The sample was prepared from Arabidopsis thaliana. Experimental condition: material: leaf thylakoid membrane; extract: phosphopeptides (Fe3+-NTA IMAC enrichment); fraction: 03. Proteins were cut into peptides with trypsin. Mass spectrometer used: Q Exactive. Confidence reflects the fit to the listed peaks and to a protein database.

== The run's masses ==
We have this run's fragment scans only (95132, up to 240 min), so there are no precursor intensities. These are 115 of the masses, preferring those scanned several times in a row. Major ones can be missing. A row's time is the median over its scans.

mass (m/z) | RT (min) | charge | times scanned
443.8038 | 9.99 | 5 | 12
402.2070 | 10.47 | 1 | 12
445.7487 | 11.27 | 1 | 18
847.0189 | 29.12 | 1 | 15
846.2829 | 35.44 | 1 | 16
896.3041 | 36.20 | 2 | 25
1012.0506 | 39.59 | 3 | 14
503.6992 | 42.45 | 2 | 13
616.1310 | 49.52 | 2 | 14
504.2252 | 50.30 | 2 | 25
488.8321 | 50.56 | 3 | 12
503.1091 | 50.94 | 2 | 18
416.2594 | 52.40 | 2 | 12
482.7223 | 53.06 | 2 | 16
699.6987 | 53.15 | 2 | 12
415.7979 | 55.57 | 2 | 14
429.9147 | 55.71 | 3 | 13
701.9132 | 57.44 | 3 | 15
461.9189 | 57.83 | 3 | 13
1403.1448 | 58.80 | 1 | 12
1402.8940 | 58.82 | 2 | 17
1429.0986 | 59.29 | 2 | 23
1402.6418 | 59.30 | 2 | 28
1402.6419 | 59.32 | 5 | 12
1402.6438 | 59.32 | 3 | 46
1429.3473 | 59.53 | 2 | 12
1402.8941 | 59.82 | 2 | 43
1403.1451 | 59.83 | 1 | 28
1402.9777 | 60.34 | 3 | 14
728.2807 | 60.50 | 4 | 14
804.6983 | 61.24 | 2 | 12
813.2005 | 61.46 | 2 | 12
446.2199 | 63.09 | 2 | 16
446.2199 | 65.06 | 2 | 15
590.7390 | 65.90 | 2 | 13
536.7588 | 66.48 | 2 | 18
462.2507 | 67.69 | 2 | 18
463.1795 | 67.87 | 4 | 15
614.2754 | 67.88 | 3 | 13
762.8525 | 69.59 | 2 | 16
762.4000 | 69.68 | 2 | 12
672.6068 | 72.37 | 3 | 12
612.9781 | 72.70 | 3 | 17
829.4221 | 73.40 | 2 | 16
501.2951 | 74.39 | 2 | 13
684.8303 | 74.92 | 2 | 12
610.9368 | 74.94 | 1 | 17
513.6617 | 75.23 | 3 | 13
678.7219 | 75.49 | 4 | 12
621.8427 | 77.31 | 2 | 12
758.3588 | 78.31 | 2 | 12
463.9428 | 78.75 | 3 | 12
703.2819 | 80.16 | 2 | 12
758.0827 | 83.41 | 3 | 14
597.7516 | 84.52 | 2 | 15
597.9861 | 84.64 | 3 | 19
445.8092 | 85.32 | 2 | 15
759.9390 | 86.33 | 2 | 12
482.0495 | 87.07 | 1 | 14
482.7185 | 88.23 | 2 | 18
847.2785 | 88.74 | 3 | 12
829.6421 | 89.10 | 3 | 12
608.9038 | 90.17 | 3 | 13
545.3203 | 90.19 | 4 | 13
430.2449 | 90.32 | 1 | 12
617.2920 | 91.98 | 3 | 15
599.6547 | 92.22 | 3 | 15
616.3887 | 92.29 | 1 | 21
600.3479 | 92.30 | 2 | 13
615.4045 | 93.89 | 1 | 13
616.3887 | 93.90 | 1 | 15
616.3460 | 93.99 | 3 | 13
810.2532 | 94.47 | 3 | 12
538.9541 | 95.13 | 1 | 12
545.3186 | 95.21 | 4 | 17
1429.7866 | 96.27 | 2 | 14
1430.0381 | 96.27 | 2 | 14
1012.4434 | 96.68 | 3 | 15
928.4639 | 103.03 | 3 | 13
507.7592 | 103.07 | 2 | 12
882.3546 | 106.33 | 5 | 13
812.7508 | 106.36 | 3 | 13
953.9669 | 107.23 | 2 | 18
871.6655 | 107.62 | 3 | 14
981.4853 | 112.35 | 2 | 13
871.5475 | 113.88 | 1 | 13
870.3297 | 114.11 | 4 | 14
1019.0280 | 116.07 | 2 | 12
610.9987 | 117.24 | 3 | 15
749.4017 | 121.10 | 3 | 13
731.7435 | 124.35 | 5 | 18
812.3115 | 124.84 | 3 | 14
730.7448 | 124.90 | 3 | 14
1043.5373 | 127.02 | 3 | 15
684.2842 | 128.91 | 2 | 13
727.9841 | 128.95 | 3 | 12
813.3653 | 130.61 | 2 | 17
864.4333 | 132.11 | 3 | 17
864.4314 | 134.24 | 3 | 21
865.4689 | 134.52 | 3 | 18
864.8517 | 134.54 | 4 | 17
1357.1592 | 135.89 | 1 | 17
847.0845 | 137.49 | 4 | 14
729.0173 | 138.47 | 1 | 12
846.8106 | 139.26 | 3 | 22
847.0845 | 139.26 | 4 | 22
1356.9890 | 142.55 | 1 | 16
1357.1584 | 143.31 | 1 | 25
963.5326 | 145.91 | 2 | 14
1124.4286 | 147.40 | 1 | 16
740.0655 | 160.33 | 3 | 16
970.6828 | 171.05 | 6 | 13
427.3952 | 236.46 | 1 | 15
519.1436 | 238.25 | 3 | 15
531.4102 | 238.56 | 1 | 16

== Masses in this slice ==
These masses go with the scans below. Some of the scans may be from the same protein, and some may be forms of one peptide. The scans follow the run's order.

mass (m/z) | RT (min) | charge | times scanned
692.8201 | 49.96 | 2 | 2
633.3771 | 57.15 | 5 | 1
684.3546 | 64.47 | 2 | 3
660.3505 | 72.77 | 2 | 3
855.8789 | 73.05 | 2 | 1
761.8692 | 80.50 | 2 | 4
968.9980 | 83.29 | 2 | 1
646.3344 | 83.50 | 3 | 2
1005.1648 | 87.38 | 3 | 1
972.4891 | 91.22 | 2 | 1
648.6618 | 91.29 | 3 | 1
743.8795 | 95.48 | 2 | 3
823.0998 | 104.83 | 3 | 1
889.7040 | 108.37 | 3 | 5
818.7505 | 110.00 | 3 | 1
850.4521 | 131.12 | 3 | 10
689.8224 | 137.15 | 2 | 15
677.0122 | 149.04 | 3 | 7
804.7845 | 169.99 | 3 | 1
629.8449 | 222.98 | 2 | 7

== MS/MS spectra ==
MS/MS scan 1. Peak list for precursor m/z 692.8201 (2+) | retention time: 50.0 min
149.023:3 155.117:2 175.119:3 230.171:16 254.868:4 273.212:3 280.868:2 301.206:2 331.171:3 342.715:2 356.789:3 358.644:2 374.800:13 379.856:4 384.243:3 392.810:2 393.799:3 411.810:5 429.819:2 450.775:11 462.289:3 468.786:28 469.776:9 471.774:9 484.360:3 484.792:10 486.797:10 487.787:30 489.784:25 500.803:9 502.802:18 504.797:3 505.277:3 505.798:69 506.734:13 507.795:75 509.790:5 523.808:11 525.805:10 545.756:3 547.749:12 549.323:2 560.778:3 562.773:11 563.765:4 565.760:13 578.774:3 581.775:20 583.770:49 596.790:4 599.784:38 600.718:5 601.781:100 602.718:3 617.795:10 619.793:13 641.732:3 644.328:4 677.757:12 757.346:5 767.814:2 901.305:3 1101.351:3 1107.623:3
Fragment assignments: no ion series assigned
Candidate: unassigned

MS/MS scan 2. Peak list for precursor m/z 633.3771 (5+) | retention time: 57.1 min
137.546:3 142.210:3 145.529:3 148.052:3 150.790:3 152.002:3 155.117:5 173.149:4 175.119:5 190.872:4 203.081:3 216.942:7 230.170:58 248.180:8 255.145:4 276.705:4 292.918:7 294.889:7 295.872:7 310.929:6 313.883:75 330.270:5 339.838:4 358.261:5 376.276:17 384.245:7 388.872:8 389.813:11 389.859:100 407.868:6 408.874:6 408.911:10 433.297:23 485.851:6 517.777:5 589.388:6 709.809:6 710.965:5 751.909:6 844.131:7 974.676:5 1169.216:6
Fragment assignments: no ion series assigned
Candidate: no peptide assigned

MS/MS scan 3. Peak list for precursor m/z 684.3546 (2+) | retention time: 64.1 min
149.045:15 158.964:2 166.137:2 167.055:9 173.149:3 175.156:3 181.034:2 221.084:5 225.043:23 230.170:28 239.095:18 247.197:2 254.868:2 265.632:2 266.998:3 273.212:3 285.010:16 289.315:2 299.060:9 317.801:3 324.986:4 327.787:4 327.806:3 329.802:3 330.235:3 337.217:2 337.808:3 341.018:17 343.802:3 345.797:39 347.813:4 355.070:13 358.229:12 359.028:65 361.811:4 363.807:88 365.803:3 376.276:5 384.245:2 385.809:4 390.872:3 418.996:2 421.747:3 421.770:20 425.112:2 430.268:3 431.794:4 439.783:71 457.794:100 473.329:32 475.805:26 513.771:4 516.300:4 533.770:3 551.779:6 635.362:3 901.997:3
Fragment assignments: y2 473.33 | intact tag 230.17 | b1 358.23 | y1 376.28 | b3 516.30 | a1 330.24 | prec-H3PO4++ 635.36
Candidate: [+229.1629]-QASPS[+79.9663]DPK[+229.1629]
Posterior probability: 85%
Competing matches: [+229.1629]-QAS[+79.9663]PSDPK[+229.1629] [5%]
The peaks do not settle the modification site.

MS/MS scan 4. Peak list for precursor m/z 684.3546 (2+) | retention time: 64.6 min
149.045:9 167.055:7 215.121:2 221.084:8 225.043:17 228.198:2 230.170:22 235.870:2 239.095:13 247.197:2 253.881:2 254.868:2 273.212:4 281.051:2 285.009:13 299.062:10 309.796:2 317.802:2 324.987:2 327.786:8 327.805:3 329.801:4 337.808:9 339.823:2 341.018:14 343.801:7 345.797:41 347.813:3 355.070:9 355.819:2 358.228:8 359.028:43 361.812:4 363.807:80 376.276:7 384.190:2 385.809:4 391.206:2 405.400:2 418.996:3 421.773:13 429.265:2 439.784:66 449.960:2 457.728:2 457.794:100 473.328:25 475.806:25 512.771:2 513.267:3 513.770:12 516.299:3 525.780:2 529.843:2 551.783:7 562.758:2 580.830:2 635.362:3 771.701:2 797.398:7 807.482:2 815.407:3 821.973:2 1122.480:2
The same precursor as scan 3. Shared peaks include that scan's b1, b3, y1 and y2.
Fragment assignments: y2 473.33 | intact tag 230.17 | b1 358.23 | y1 376.28 | b6-H3PO4 797.40 | b3 516.30 | prec-H3PO4++ 635.36 | b2 429.27
Candidate: [+229.1629]-QASPS[+79.9663]DPK[+229.1629]
Posterior probability: 65%
Competing matches: [+229.1629]-QAS[+79.9663]PSDPK[+229.1629] [20%]
The peaks do not settle the modification site.

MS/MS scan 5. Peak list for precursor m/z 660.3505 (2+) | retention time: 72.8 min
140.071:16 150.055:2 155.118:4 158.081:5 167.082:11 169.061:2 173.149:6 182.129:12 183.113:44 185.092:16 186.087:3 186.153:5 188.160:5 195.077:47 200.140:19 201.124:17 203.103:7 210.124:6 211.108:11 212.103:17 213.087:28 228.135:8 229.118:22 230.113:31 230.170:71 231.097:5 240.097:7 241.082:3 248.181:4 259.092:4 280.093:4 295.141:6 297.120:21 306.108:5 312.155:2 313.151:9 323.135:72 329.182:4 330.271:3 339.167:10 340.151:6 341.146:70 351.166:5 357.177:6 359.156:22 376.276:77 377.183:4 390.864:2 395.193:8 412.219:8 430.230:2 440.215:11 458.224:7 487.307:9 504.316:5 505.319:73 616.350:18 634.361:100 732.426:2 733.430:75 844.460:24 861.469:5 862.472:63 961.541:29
Fragment assignments: y3 634.36 | y1 376.28 | y4 733.43 | y2 505.32 | intact tag 230.17 | b3-H2O 341.15 | y5 862.47 | TQ internal 230.11 | y6 961.54 | b2-H2O 213.09 | y5-H2O 844.46 | b3 359.16 | VE internal 229.12 | QV-CO internal 200.14 | y3-H2O 616.35 | TQ-H2O internal 212.10 | VE-CO internal 201.12 | b4-H2O 440.22 | VE-H2O internal 211.11 | QVE-H2O internal 339.17 | y2-H2O 487.31 | QV internal 228.14 | a2 203.10 | b4 458.22 | QVE internal 357.18 | b2 231.10 | TQV internal 329.18 | EE internal 259.09 | EE-H2O internal 241.08 | a4 430.23
Candidate: ETQVEVEEK[+229.1629]
Posterior probability: 99%

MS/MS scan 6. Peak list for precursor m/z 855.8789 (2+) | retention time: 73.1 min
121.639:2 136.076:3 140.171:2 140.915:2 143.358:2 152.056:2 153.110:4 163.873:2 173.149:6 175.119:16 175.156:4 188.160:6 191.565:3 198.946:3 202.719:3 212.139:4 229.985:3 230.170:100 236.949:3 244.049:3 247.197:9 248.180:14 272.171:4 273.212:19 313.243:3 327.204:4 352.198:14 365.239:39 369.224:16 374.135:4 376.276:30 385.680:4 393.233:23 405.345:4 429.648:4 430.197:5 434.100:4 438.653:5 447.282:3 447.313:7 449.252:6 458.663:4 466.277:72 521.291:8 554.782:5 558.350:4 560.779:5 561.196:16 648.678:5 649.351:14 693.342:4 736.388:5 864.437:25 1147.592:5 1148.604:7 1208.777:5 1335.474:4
Fragment assignments: intact tag 230.17 | y4 466.28 | a1 365.24 | b1 393.23 | y1 175.12 | y3 369.22 | y3-NH3 352.20 | y4-NH3 449.25 | y2 272.17 | immonium Y 136.08
Candidate: [+229.1629]-YVGFGS[+79.9663]S[+79.9663]SAPPPR
Posterior probability: 20%
Competing matches: [+229.1629]-YVGFGS[+79.9663]SS[+79.9663]APPPR [15%]; [+229.1629]-YVGFGSS[+79.9663]S[+79.9663]APPPR [10%]
The peaks do not settle the modification site.

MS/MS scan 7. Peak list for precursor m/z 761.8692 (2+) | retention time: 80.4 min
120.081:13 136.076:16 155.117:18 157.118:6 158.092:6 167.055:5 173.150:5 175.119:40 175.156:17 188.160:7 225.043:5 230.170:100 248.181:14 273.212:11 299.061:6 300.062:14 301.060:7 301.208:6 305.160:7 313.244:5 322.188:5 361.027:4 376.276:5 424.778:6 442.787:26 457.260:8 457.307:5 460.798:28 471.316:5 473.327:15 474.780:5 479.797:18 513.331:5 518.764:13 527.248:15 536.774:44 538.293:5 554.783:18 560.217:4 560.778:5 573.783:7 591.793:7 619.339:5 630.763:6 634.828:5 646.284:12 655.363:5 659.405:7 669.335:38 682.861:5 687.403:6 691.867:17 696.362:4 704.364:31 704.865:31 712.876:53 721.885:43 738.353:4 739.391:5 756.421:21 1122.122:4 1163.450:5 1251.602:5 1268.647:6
Fragment assignments: intact tag 230.17 | prec-H3PO4++ 712.88 | y1 175.12 | y5 669.34 | b5-H3PO4 756.42 | immonium Y 136.08 | immonium F 120.08 | a1 273.21 | y2-NH3 305.16 | a4 659.41 | b4 687.40 | b1 301.21 | y1-NH3 158.09 | b2 457.31 | y2 322.19 | y6-H3PO4 738.35
Candidate: [+229.1629]-ARTES[+79.9663]PSYFR
Posterior probability: 99%

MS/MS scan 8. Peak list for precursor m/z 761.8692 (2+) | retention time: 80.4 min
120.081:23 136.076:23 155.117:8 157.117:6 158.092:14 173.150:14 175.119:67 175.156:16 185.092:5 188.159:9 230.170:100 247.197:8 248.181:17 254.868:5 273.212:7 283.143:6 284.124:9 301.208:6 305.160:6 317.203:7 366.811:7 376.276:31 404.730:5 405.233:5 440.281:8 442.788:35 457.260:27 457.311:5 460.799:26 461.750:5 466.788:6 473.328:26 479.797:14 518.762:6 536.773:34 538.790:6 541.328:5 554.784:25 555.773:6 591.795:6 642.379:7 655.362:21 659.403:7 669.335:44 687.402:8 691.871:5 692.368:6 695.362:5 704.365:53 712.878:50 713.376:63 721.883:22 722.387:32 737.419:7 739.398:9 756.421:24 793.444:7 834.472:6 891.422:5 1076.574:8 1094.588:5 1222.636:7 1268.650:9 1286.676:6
Same precursor as scan 7 and at about the same time. Recurring here: scan 7's b1, b2, b4, y1 and y5.
Fragment assignments: intact tag 230.17 | y1 175.12 | prec-H3PO4++ isotope 713.38 | prec-H3PO4++ 712.88 | y5 669.34 | b5-H3PO4 756.42 | immonium F 120.08 | immonium Y 136.08 | y1-NH3 158.09 | b4 687.40 | b2-NH3 440.28 | a1 273.21 | a4 659.40 | b1 301.21 | y2-NH3 305.16 | b3-NH3 541.33 | b2 457.31
Candidate: [+229.1629]-ARTES[+79.9663]PSYFR
Posterior probability: 99%

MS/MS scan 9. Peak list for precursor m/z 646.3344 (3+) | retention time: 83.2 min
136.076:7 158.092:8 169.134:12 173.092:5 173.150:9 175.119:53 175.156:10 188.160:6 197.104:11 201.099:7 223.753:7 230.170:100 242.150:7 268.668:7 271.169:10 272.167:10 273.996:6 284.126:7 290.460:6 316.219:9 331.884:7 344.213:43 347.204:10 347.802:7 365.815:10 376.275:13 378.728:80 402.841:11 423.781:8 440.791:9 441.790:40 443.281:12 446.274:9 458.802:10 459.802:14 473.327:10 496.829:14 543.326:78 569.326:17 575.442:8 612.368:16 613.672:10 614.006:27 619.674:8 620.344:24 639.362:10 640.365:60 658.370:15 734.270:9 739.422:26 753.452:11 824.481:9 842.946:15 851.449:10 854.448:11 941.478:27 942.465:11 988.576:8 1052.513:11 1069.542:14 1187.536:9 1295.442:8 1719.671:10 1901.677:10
Fragment assignments: intact tag 230.17 | y7++ 378.73 | y5 543.33 | b5-H3PO4 640.37 | y1 175.12 | b1 344.21 | y9-NH3 941.48 | y7-NH3 739.42 | b4-H3PO4 569.33 | y10-NH3 1069.54 | b2 443.28 | y8-NH3 854.45 | b6-H3PO4 753.45 | prec-H3PO4+++ 613.67 | y5++ 272.17 | y3 347.20 | a1 316.22 | y4 446.27 | y1-NH3 158.09 | LQ internal 242.15 | AT internal 173.09
Candidate: [+229.1629]-NVS[+79.9663]GALQSDGRPVATR
Posterior probability: 99%

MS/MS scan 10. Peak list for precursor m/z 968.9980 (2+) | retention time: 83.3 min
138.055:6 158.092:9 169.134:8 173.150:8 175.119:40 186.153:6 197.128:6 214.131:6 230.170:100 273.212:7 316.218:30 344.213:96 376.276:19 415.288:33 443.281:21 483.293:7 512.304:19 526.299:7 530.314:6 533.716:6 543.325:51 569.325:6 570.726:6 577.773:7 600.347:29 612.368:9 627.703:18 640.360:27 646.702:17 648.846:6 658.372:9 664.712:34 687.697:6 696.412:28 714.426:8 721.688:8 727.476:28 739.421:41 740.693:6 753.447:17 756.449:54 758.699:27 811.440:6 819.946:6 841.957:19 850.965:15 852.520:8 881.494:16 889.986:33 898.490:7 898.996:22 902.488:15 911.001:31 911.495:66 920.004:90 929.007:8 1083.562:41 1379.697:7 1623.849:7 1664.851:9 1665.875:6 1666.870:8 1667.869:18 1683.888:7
Same neutral mass as scan 9, in a different charge state and at about the same time. A modification may sit on another residue here, which would move the fragments between the two sites. The peaks in common include scan 9's b1, b2, y1 and y5.
Fragment assignments: intact tag 230.17 | b1 344.21 | prec-H3PO4++ 920.00 | y7 756.45 | y5 543.33 | b9-H3PO4 1083.56 | y7-NH3 739.42 | y1 175.12 | a2 415.29 | a1 316.22 | b5-H2O 640.36 | b2 443.28 | b3-H2O 512.30 | b6-H2O 753.45 | y1-NH3 158.09 | b5 658.37 | PV-CO internal 169.13 | y5-NH3 526.30 | b4-H2O 569.33 | b11-H3PO4++ 648.85 | PV internal 197.13 | b3 530.31 | GR internal 214.13
Candidate: [+229.1629]-NVSGALQS[+79.9663]DGRPVATR
Posterior probability: 75%
Competing matches: [+229.1629]-NVS[+79.9663]GALQSDGRPVATR [15%]
The peaks do not settle the modification site.

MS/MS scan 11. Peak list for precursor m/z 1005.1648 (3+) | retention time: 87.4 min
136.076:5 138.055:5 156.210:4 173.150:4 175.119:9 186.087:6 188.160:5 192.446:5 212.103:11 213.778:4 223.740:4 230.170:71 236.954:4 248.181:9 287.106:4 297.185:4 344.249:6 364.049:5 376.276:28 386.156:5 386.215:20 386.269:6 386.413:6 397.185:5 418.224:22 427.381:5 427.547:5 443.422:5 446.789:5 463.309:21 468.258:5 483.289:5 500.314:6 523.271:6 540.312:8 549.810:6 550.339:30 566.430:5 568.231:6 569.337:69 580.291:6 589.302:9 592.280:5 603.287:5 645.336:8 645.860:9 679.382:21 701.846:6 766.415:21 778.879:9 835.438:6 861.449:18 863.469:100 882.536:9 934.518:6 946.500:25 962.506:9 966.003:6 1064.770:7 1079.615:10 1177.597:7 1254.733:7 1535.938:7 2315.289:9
Fragment assignments: y6 863.47 | intact tag 230.17 | b3-H3PO4 569.34 | y3 550.34 | y1 376.28 | y7-CH4SO 946.50 | y2 463.31 | y5 766.42 | y4 679.38 | NP internal 212.10 | b8-H3PO4 1079.62 | b12-NH3++ 778.88 | b6 962.51 | b10-H3PO4++ 645.86 | b8++ 589.30 | b8-H3PO4++ 540.31 | b8 1177.60 | b1 386.27 | b2 500.31 | b8-H2O++ 580.29 | NA internal 186.09 | b7-H2O++ 523.27 | b2-NH3 483.29 | NPNA internal 397.19
Candidate: [+229.1629]-RNS[+79.9663]PVVTNPNANSTELM[+15.9949]PSESSK[+229.1629]
Posterior probability: 50%
Competing matches: [+229.1629]-RNSPVVT[+79.9663]NPNANSTELM[+15.9949]PSESSK[+229.1629] [45%]
The peaks do not settle the modification site.

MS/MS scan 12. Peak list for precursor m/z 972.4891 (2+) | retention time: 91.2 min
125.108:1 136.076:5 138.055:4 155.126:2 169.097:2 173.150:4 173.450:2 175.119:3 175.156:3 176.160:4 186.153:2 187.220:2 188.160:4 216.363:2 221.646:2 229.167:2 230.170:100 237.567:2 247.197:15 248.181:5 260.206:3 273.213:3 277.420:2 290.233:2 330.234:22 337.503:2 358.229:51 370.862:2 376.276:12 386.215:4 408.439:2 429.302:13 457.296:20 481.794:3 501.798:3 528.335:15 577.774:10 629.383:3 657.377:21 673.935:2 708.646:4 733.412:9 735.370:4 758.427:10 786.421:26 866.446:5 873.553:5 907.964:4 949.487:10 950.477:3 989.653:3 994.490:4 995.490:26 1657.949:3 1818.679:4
Fragment assignments: intact tag 230.17 | b1 358.23 | y6 995.49 | b5 786.42 | a1 330.23 | b4 657.38 | b2 457.30 | b3 528.34 | a2 429.30 | a5 758.43 | b6 949.49 | PYK[+229.1629]D internal 733.41 | immonium Y 136.08 | y4 735.37 | a4 629.38
Candidate: [+229.1629]-QVAEEYPYK[+229.1629]DDE
Posterior probability: 99%

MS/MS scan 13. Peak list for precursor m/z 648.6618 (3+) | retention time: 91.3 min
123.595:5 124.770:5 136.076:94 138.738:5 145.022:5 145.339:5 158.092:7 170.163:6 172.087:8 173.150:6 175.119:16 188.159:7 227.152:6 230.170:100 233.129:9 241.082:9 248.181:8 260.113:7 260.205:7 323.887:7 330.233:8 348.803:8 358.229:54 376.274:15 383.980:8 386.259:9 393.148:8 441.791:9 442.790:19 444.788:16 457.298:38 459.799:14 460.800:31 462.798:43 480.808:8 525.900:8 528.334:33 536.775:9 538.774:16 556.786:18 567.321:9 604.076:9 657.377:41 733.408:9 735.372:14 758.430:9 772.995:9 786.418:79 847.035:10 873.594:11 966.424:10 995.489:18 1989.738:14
The same neutral mass as scan 12, in a different charge state and at about the same time. The peaks in common include that scan's b1, b2, b3, b4, b5, y4 and y6.
Fragment assignments: intact tag 230.17 | immonium Y 136.08 | b5 786.42 | b1 358.23 | b4 657.38 | b2 457.30 | b3 528.33 | y6 995.49 | y4 735.37 | a5 758.43 | PYK[+229.1629]D internal 733.41 | a1 330.23
Candidate: [+229.1629]-QVAEEYPYK[+229.1629]DDE
Posterior probability: 99%

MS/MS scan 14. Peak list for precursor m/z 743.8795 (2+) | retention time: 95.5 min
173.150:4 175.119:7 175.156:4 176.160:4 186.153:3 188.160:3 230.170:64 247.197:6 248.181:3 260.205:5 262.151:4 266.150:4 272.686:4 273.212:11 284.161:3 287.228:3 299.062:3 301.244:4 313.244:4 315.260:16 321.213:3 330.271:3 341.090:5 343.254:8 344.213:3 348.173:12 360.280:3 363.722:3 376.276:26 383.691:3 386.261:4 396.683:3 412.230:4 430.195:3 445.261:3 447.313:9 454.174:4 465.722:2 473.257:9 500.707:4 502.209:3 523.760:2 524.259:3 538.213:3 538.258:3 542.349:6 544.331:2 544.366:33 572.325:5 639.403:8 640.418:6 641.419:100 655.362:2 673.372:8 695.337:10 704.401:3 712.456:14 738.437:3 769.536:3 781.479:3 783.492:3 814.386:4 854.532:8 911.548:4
Fragment assignments: intact tag 230.17 | b2 473.26 | b4 673.37 | y1 175.12 | b3 572.33 | y6 814.39 | y2 262.15 | a2 445.26 | b1 344.21 | a3 544.33 | b4-H2O 655.36
Candidate: [+229.1629]-NEVTPY[+79.9663]LVSR
Posterior probability: 85%

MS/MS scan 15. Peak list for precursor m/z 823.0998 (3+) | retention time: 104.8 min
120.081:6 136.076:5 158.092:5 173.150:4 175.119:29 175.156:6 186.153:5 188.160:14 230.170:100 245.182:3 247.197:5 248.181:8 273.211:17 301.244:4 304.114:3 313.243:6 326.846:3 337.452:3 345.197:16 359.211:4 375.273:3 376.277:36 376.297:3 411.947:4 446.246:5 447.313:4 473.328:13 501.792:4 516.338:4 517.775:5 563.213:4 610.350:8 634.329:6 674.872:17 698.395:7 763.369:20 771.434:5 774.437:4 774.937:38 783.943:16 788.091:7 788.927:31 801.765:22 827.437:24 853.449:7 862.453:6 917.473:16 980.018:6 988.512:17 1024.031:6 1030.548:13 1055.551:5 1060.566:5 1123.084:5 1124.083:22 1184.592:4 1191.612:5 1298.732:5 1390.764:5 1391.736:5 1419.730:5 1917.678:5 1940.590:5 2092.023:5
Fragment assignments: intact tag 230.17 | b10++ 788.93 | y1 175.12 | y8-CH4SO 827.44 | prec-CH4SO+++ 801.77 | b5 763.37 | b8++ 674.87 | b14++ 988.51 | b12++ 917.47 | b1 345.20 | b7++ 610.35 | y7-CH4SO 698.40 | b11++ 853.45 | b4 634.33 | b15++ 1024.03 | y1-NH3 158.09 | b2 446.25 | y10-CH4SO 1055.55 | y11-CH4SO 1184.59
Candidate: [+229.1629]-DTSTEVK[+229.1629]ELDEQAAAVM[+15.9949]R
Posterior probability: 99%

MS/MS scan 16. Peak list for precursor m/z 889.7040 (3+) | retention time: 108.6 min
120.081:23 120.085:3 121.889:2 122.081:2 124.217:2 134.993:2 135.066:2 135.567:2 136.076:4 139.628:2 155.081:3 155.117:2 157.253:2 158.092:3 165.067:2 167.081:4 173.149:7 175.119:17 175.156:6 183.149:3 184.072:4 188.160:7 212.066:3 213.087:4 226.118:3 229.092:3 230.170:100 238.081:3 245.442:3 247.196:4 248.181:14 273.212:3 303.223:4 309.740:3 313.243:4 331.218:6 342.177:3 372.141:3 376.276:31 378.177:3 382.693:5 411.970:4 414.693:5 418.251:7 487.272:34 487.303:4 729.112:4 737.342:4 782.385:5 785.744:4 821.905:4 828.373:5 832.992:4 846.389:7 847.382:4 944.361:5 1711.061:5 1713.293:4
Fragment assignments: no ion series assigned
Candidate: not identified

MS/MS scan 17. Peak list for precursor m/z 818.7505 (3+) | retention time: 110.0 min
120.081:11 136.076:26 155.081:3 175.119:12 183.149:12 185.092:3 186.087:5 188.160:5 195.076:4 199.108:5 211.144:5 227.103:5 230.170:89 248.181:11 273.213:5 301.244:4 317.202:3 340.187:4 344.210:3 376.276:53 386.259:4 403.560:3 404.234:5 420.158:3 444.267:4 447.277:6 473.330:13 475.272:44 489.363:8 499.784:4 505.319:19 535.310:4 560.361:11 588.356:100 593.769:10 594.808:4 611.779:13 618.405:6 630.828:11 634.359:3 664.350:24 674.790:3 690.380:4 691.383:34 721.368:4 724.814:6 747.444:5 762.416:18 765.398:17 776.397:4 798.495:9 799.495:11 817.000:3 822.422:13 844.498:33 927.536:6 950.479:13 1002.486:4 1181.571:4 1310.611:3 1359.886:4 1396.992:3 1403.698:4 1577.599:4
Fragment assignments: intact tag 230.17 | y1 376.28 | y5 844.50 | b4 664.35 | b5 765.40 | b7 950.48 | b6 822.42 | immonium F 120.08 | y2 489.36 | y3 618.41 | y4 747.44 | b3 535.31
Candidate: [+229.1629]-GTFETGQEDSTEVPEELK[+229.1629]
Posterior probability: 99%

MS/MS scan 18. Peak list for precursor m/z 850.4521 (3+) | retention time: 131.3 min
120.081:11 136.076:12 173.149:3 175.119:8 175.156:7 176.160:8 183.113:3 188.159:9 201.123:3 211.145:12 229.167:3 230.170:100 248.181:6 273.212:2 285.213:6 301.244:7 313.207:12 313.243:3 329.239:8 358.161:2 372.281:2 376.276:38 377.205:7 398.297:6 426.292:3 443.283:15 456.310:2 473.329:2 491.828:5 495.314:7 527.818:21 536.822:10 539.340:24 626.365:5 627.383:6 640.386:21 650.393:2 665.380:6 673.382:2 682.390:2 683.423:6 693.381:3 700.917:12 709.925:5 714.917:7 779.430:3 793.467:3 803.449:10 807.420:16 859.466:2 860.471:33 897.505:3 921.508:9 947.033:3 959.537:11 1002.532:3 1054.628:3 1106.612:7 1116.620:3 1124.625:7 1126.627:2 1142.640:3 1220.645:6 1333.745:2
Fragment assignments: intact tag 230.17 | y1 376.28 | y5 860.47 | y2 539.34 | y3 640.39 | immonium Y 136.08 | y6 959.54 | immonium F 120.08 | y4 803.45 | y7 1106.61 | b1 377.21 | y8 1220.65 | b2-CH4SO 426.29 | y12++ 947.03 | b8-H3PO4++ 673.38 | y9 1333.75
Candidate: [+229.1629]-M[+15.9949]LS[+79.9663]SK[+229.1629]DINFVGYTYK[+229.1629]
Posterior probability: 80%
Competing matches: [+229.1629]-M[+15.9949]LSS[+79.9663]K[+229.1629]DINFVGYTYK[+229.1629] [20%]
The peaks do not settle the modification site.

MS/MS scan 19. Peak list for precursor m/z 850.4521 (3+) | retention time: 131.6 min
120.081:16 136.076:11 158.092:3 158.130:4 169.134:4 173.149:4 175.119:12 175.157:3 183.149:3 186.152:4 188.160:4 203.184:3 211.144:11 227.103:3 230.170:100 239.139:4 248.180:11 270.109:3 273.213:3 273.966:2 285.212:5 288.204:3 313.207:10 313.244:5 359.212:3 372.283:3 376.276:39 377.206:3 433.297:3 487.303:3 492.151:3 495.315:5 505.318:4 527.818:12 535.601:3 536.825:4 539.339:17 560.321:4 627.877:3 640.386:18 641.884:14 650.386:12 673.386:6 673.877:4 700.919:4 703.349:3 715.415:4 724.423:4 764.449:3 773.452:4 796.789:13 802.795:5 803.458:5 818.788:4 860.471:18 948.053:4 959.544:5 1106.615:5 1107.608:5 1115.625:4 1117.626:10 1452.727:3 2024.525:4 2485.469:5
Fragment assignments: intact tag 230.17 | y1 376.28 | y3 640.39 | y5 860.47 | y2 539.34 | immonium F 120.08 | immonium Y 136.08 | b8-H3PO4++ 673.39 | y6 959.54 | y7 1106.62 | y4 803.46 | SK[+229.1629]D internal 560.32 | b1 377.21
Candidate: [+229.1629]-M[+15.9949]LS[+79.9663]SK[+229.1629]DINFVGYTYK[+229.1629]
Posterior probability: 55%
Competing matches: [+229.1629]-M[+15.9949]LSS[+79.9663]K[+229.1629]DINFVGYTYK[+229.1629] [45%]
The peaks do not settle the modification site.

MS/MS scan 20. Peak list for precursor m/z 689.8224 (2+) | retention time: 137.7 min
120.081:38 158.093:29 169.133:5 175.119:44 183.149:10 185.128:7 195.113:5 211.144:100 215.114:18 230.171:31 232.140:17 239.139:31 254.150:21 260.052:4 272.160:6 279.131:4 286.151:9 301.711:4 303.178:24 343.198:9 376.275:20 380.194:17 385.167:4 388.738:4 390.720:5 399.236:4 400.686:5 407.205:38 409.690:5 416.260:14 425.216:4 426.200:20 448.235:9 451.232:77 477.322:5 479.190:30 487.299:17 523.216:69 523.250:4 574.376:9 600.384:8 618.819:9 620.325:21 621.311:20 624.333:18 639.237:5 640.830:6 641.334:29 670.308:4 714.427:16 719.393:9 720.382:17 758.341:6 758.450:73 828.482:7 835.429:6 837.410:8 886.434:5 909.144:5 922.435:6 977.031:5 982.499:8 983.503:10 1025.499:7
Fragment assignments: no ion series assigned
Candidate: unassigned

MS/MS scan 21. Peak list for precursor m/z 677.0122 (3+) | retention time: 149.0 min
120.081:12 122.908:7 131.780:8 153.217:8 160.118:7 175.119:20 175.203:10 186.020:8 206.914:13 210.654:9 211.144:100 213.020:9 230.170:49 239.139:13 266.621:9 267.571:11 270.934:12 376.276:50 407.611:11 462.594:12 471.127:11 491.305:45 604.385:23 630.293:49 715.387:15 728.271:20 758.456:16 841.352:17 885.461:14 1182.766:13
Fragment assignments: y1 376.28 | b4-H3PO4 630.29 | intact tag 230.17 | y2 491.31 | y3 604.39 | b4 728.27 | b5 841.35 | b7-H3PO4 885.46
Candidate: [+229.1629]-SES[+79.9663]DLAAAIEELDK[+229.1629]
Posterior probability: 65%
Competing matches: [+229.1629]-S[+79.9663]ESDLAAAIEELDK[+229.1629] [25%]
The peaks do not settle the modification site.

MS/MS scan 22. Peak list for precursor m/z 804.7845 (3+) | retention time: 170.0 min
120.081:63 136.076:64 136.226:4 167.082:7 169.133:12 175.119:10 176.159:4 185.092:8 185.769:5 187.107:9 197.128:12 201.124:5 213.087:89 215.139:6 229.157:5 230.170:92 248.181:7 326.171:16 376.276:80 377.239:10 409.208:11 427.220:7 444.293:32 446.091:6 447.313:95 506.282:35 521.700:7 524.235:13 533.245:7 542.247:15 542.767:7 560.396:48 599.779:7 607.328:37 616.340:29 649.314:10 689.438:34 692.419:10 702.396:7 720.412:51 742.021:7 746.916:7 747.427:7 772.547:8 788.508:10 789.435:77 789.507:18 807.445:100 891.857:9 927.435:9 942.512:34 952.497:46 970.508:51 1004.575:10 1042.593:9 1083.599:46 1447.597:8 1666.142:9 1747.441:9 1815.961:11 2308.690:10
Fragment assignments: b5 807.45 | y2 447.31 | intact tag 230.17 | PD internal 213.09 | y1 376.28 | b5-H2O 789.44 | immonium Y 136.08 | immonium F 120.08 | b6 970.51 | b4 720.41 | y3 560.40 | b6-H2O 952.50 | b7 1083.60 | b3 607.33 | b2 506.28 | a6 942.51 | y4 689.44 | LPD internal 326.17 | PDLTD internal 542.25 | TL-H2O internal 197.13 | y7 1004.58 | b1 377.24 | a4 692.42 | y5 788.51 | PD-CO internal 185.09 | b4-H2O 702.40 | PDLT internal 427.22 | TL internal 215.14 | LS internal 201.12
Candidate: [+229.1629]-FETLSYLPDLTDVELAK[+229.1629]
Posterior probability: 99%

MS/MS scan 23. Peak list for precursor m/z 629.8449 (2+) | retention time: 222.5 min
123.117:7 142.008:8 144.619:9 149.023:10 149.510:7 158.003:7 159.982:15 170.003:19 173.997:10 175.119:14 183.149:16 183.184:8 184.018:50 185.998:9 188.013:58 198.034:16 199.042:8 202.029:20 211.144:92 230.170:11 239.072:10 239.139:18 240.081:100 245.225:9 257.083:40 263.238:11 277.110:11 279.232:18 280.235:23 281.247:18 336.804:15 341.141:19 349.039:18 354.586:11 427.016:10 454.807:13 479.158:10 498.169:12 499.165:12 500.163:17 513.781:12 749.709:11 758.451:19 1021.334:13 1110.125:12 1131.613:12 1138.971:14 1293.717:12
Fragment assignments: no ion series assigned
Candidate: unknown

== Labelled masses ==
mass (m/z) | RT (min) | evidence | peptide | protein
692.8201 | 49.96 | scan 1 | no label | -
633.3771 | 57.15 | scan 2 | no label | -
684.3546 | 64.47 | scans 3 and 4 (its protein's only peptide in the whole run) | [+229.1629]-QASPS[+79.9663]DPK[+229.1629] (site uncertain) | RABG3A (rests on one peptide)
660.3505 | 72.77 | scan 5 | ETQVEVEEK[+229.1629] | PDE334
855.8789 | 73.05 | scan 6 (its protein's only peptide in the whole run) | [+229.1629]-YVGFGS[+79.9663]S[+79.9663]SAPPPR (only a guess) | AGD6, if the peptide is right (rests on one peptide)
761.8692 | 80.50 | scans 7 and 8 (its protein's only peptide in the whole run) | [+229.1629]-ARTES[+79.9663]PSYFR | Uncharacterized protein T31B5_80 (Q9LYV0) (rests on one peptide)
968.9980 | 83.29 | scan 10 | [+229.1629]-NVSGALQS[+79.9663]DGRPVATR (site uncertain) | non-specific serine/threonine protein kinase (A0A384L6K2)
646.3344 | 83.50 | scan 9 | [+229.1629]-NVS[+79.9663]GALQSDGRPVATR | non-specific serine/threonine protein kinase (A0A384L6K2)
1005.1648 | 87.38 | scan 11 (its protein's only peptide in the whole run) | [+229.1629]-RNS[+79.9663]PVVTNPNANSTELM[+15.9949]PSESSK[+229.1629] (site uncertain) | WRKY19 (rests on one peptide)
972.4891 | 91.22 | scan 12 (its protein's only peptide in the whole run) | [+229.1629]-QVAEEYPYK[+229.1629]DDE | TRAPPC3 (rests on one peptide)
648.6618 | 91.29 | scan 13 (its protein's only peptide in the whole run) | [+229.1629]-QVAEEYPYK[+229.1629]DDE | TRAPPC3 (rests on one peptide)
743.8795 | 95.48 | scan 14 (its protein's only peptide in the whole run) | [+229.1629]-NEVTPY[+79.9663]LVSR | Serine/threonine-protein kinase PRP4 homolog (A0A5S9XH86) (rests on one peptide)
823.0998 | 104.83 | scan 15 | [+229.1629]-DTSTEVK[+229.1629]ELDEQAAAVM[+15.9949]R | PDE334
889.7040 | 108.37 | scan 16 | no label | -
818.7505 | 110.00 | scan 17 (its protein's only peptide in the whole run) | [+229.1629]-GTFETGQEDSTEVPEELK[+229.1629] | FTSHI4 (rests on one peptide)
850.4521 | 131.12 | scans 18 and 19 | [+229.1629]-M[+15.9949]LS[+79.9663]SK[+229.1629]DINFVGYTYK[+229.1629] (site uncertain) | non-specific serine/threonine protein kinase (A0A384L6K2)
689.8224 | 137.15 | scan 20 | no label | -
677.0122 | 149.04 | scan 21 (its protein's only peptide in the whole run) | [+229.1629]-SES[+79.9663]DLAAAIEELDK[+229.1629] (site uncertain) | LPEAT1 (rests on one peptide)
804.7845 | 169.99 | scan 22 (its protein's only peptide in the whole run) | [+229.1629]-FETLSYLPDLTDVELAK[+229.1629] | RBCS-1B (rests on one peptide)
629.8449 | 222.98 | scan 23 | no label | -

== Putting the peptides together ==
- Scans 5 and 15: 2 peptides of AT4g32260/F10M6_100 (PDE334, Q42139). These scans cover residues 130-147 and 163-171 of its 219 residues.
- Scans 9, 10, 18 and 19: 2 peptides of non-specific serine/threonine protein kinase (AXX17_At4g16530, A0A384L6K2). These scans cover residues 282-297 and 468-482 of its 551 residues.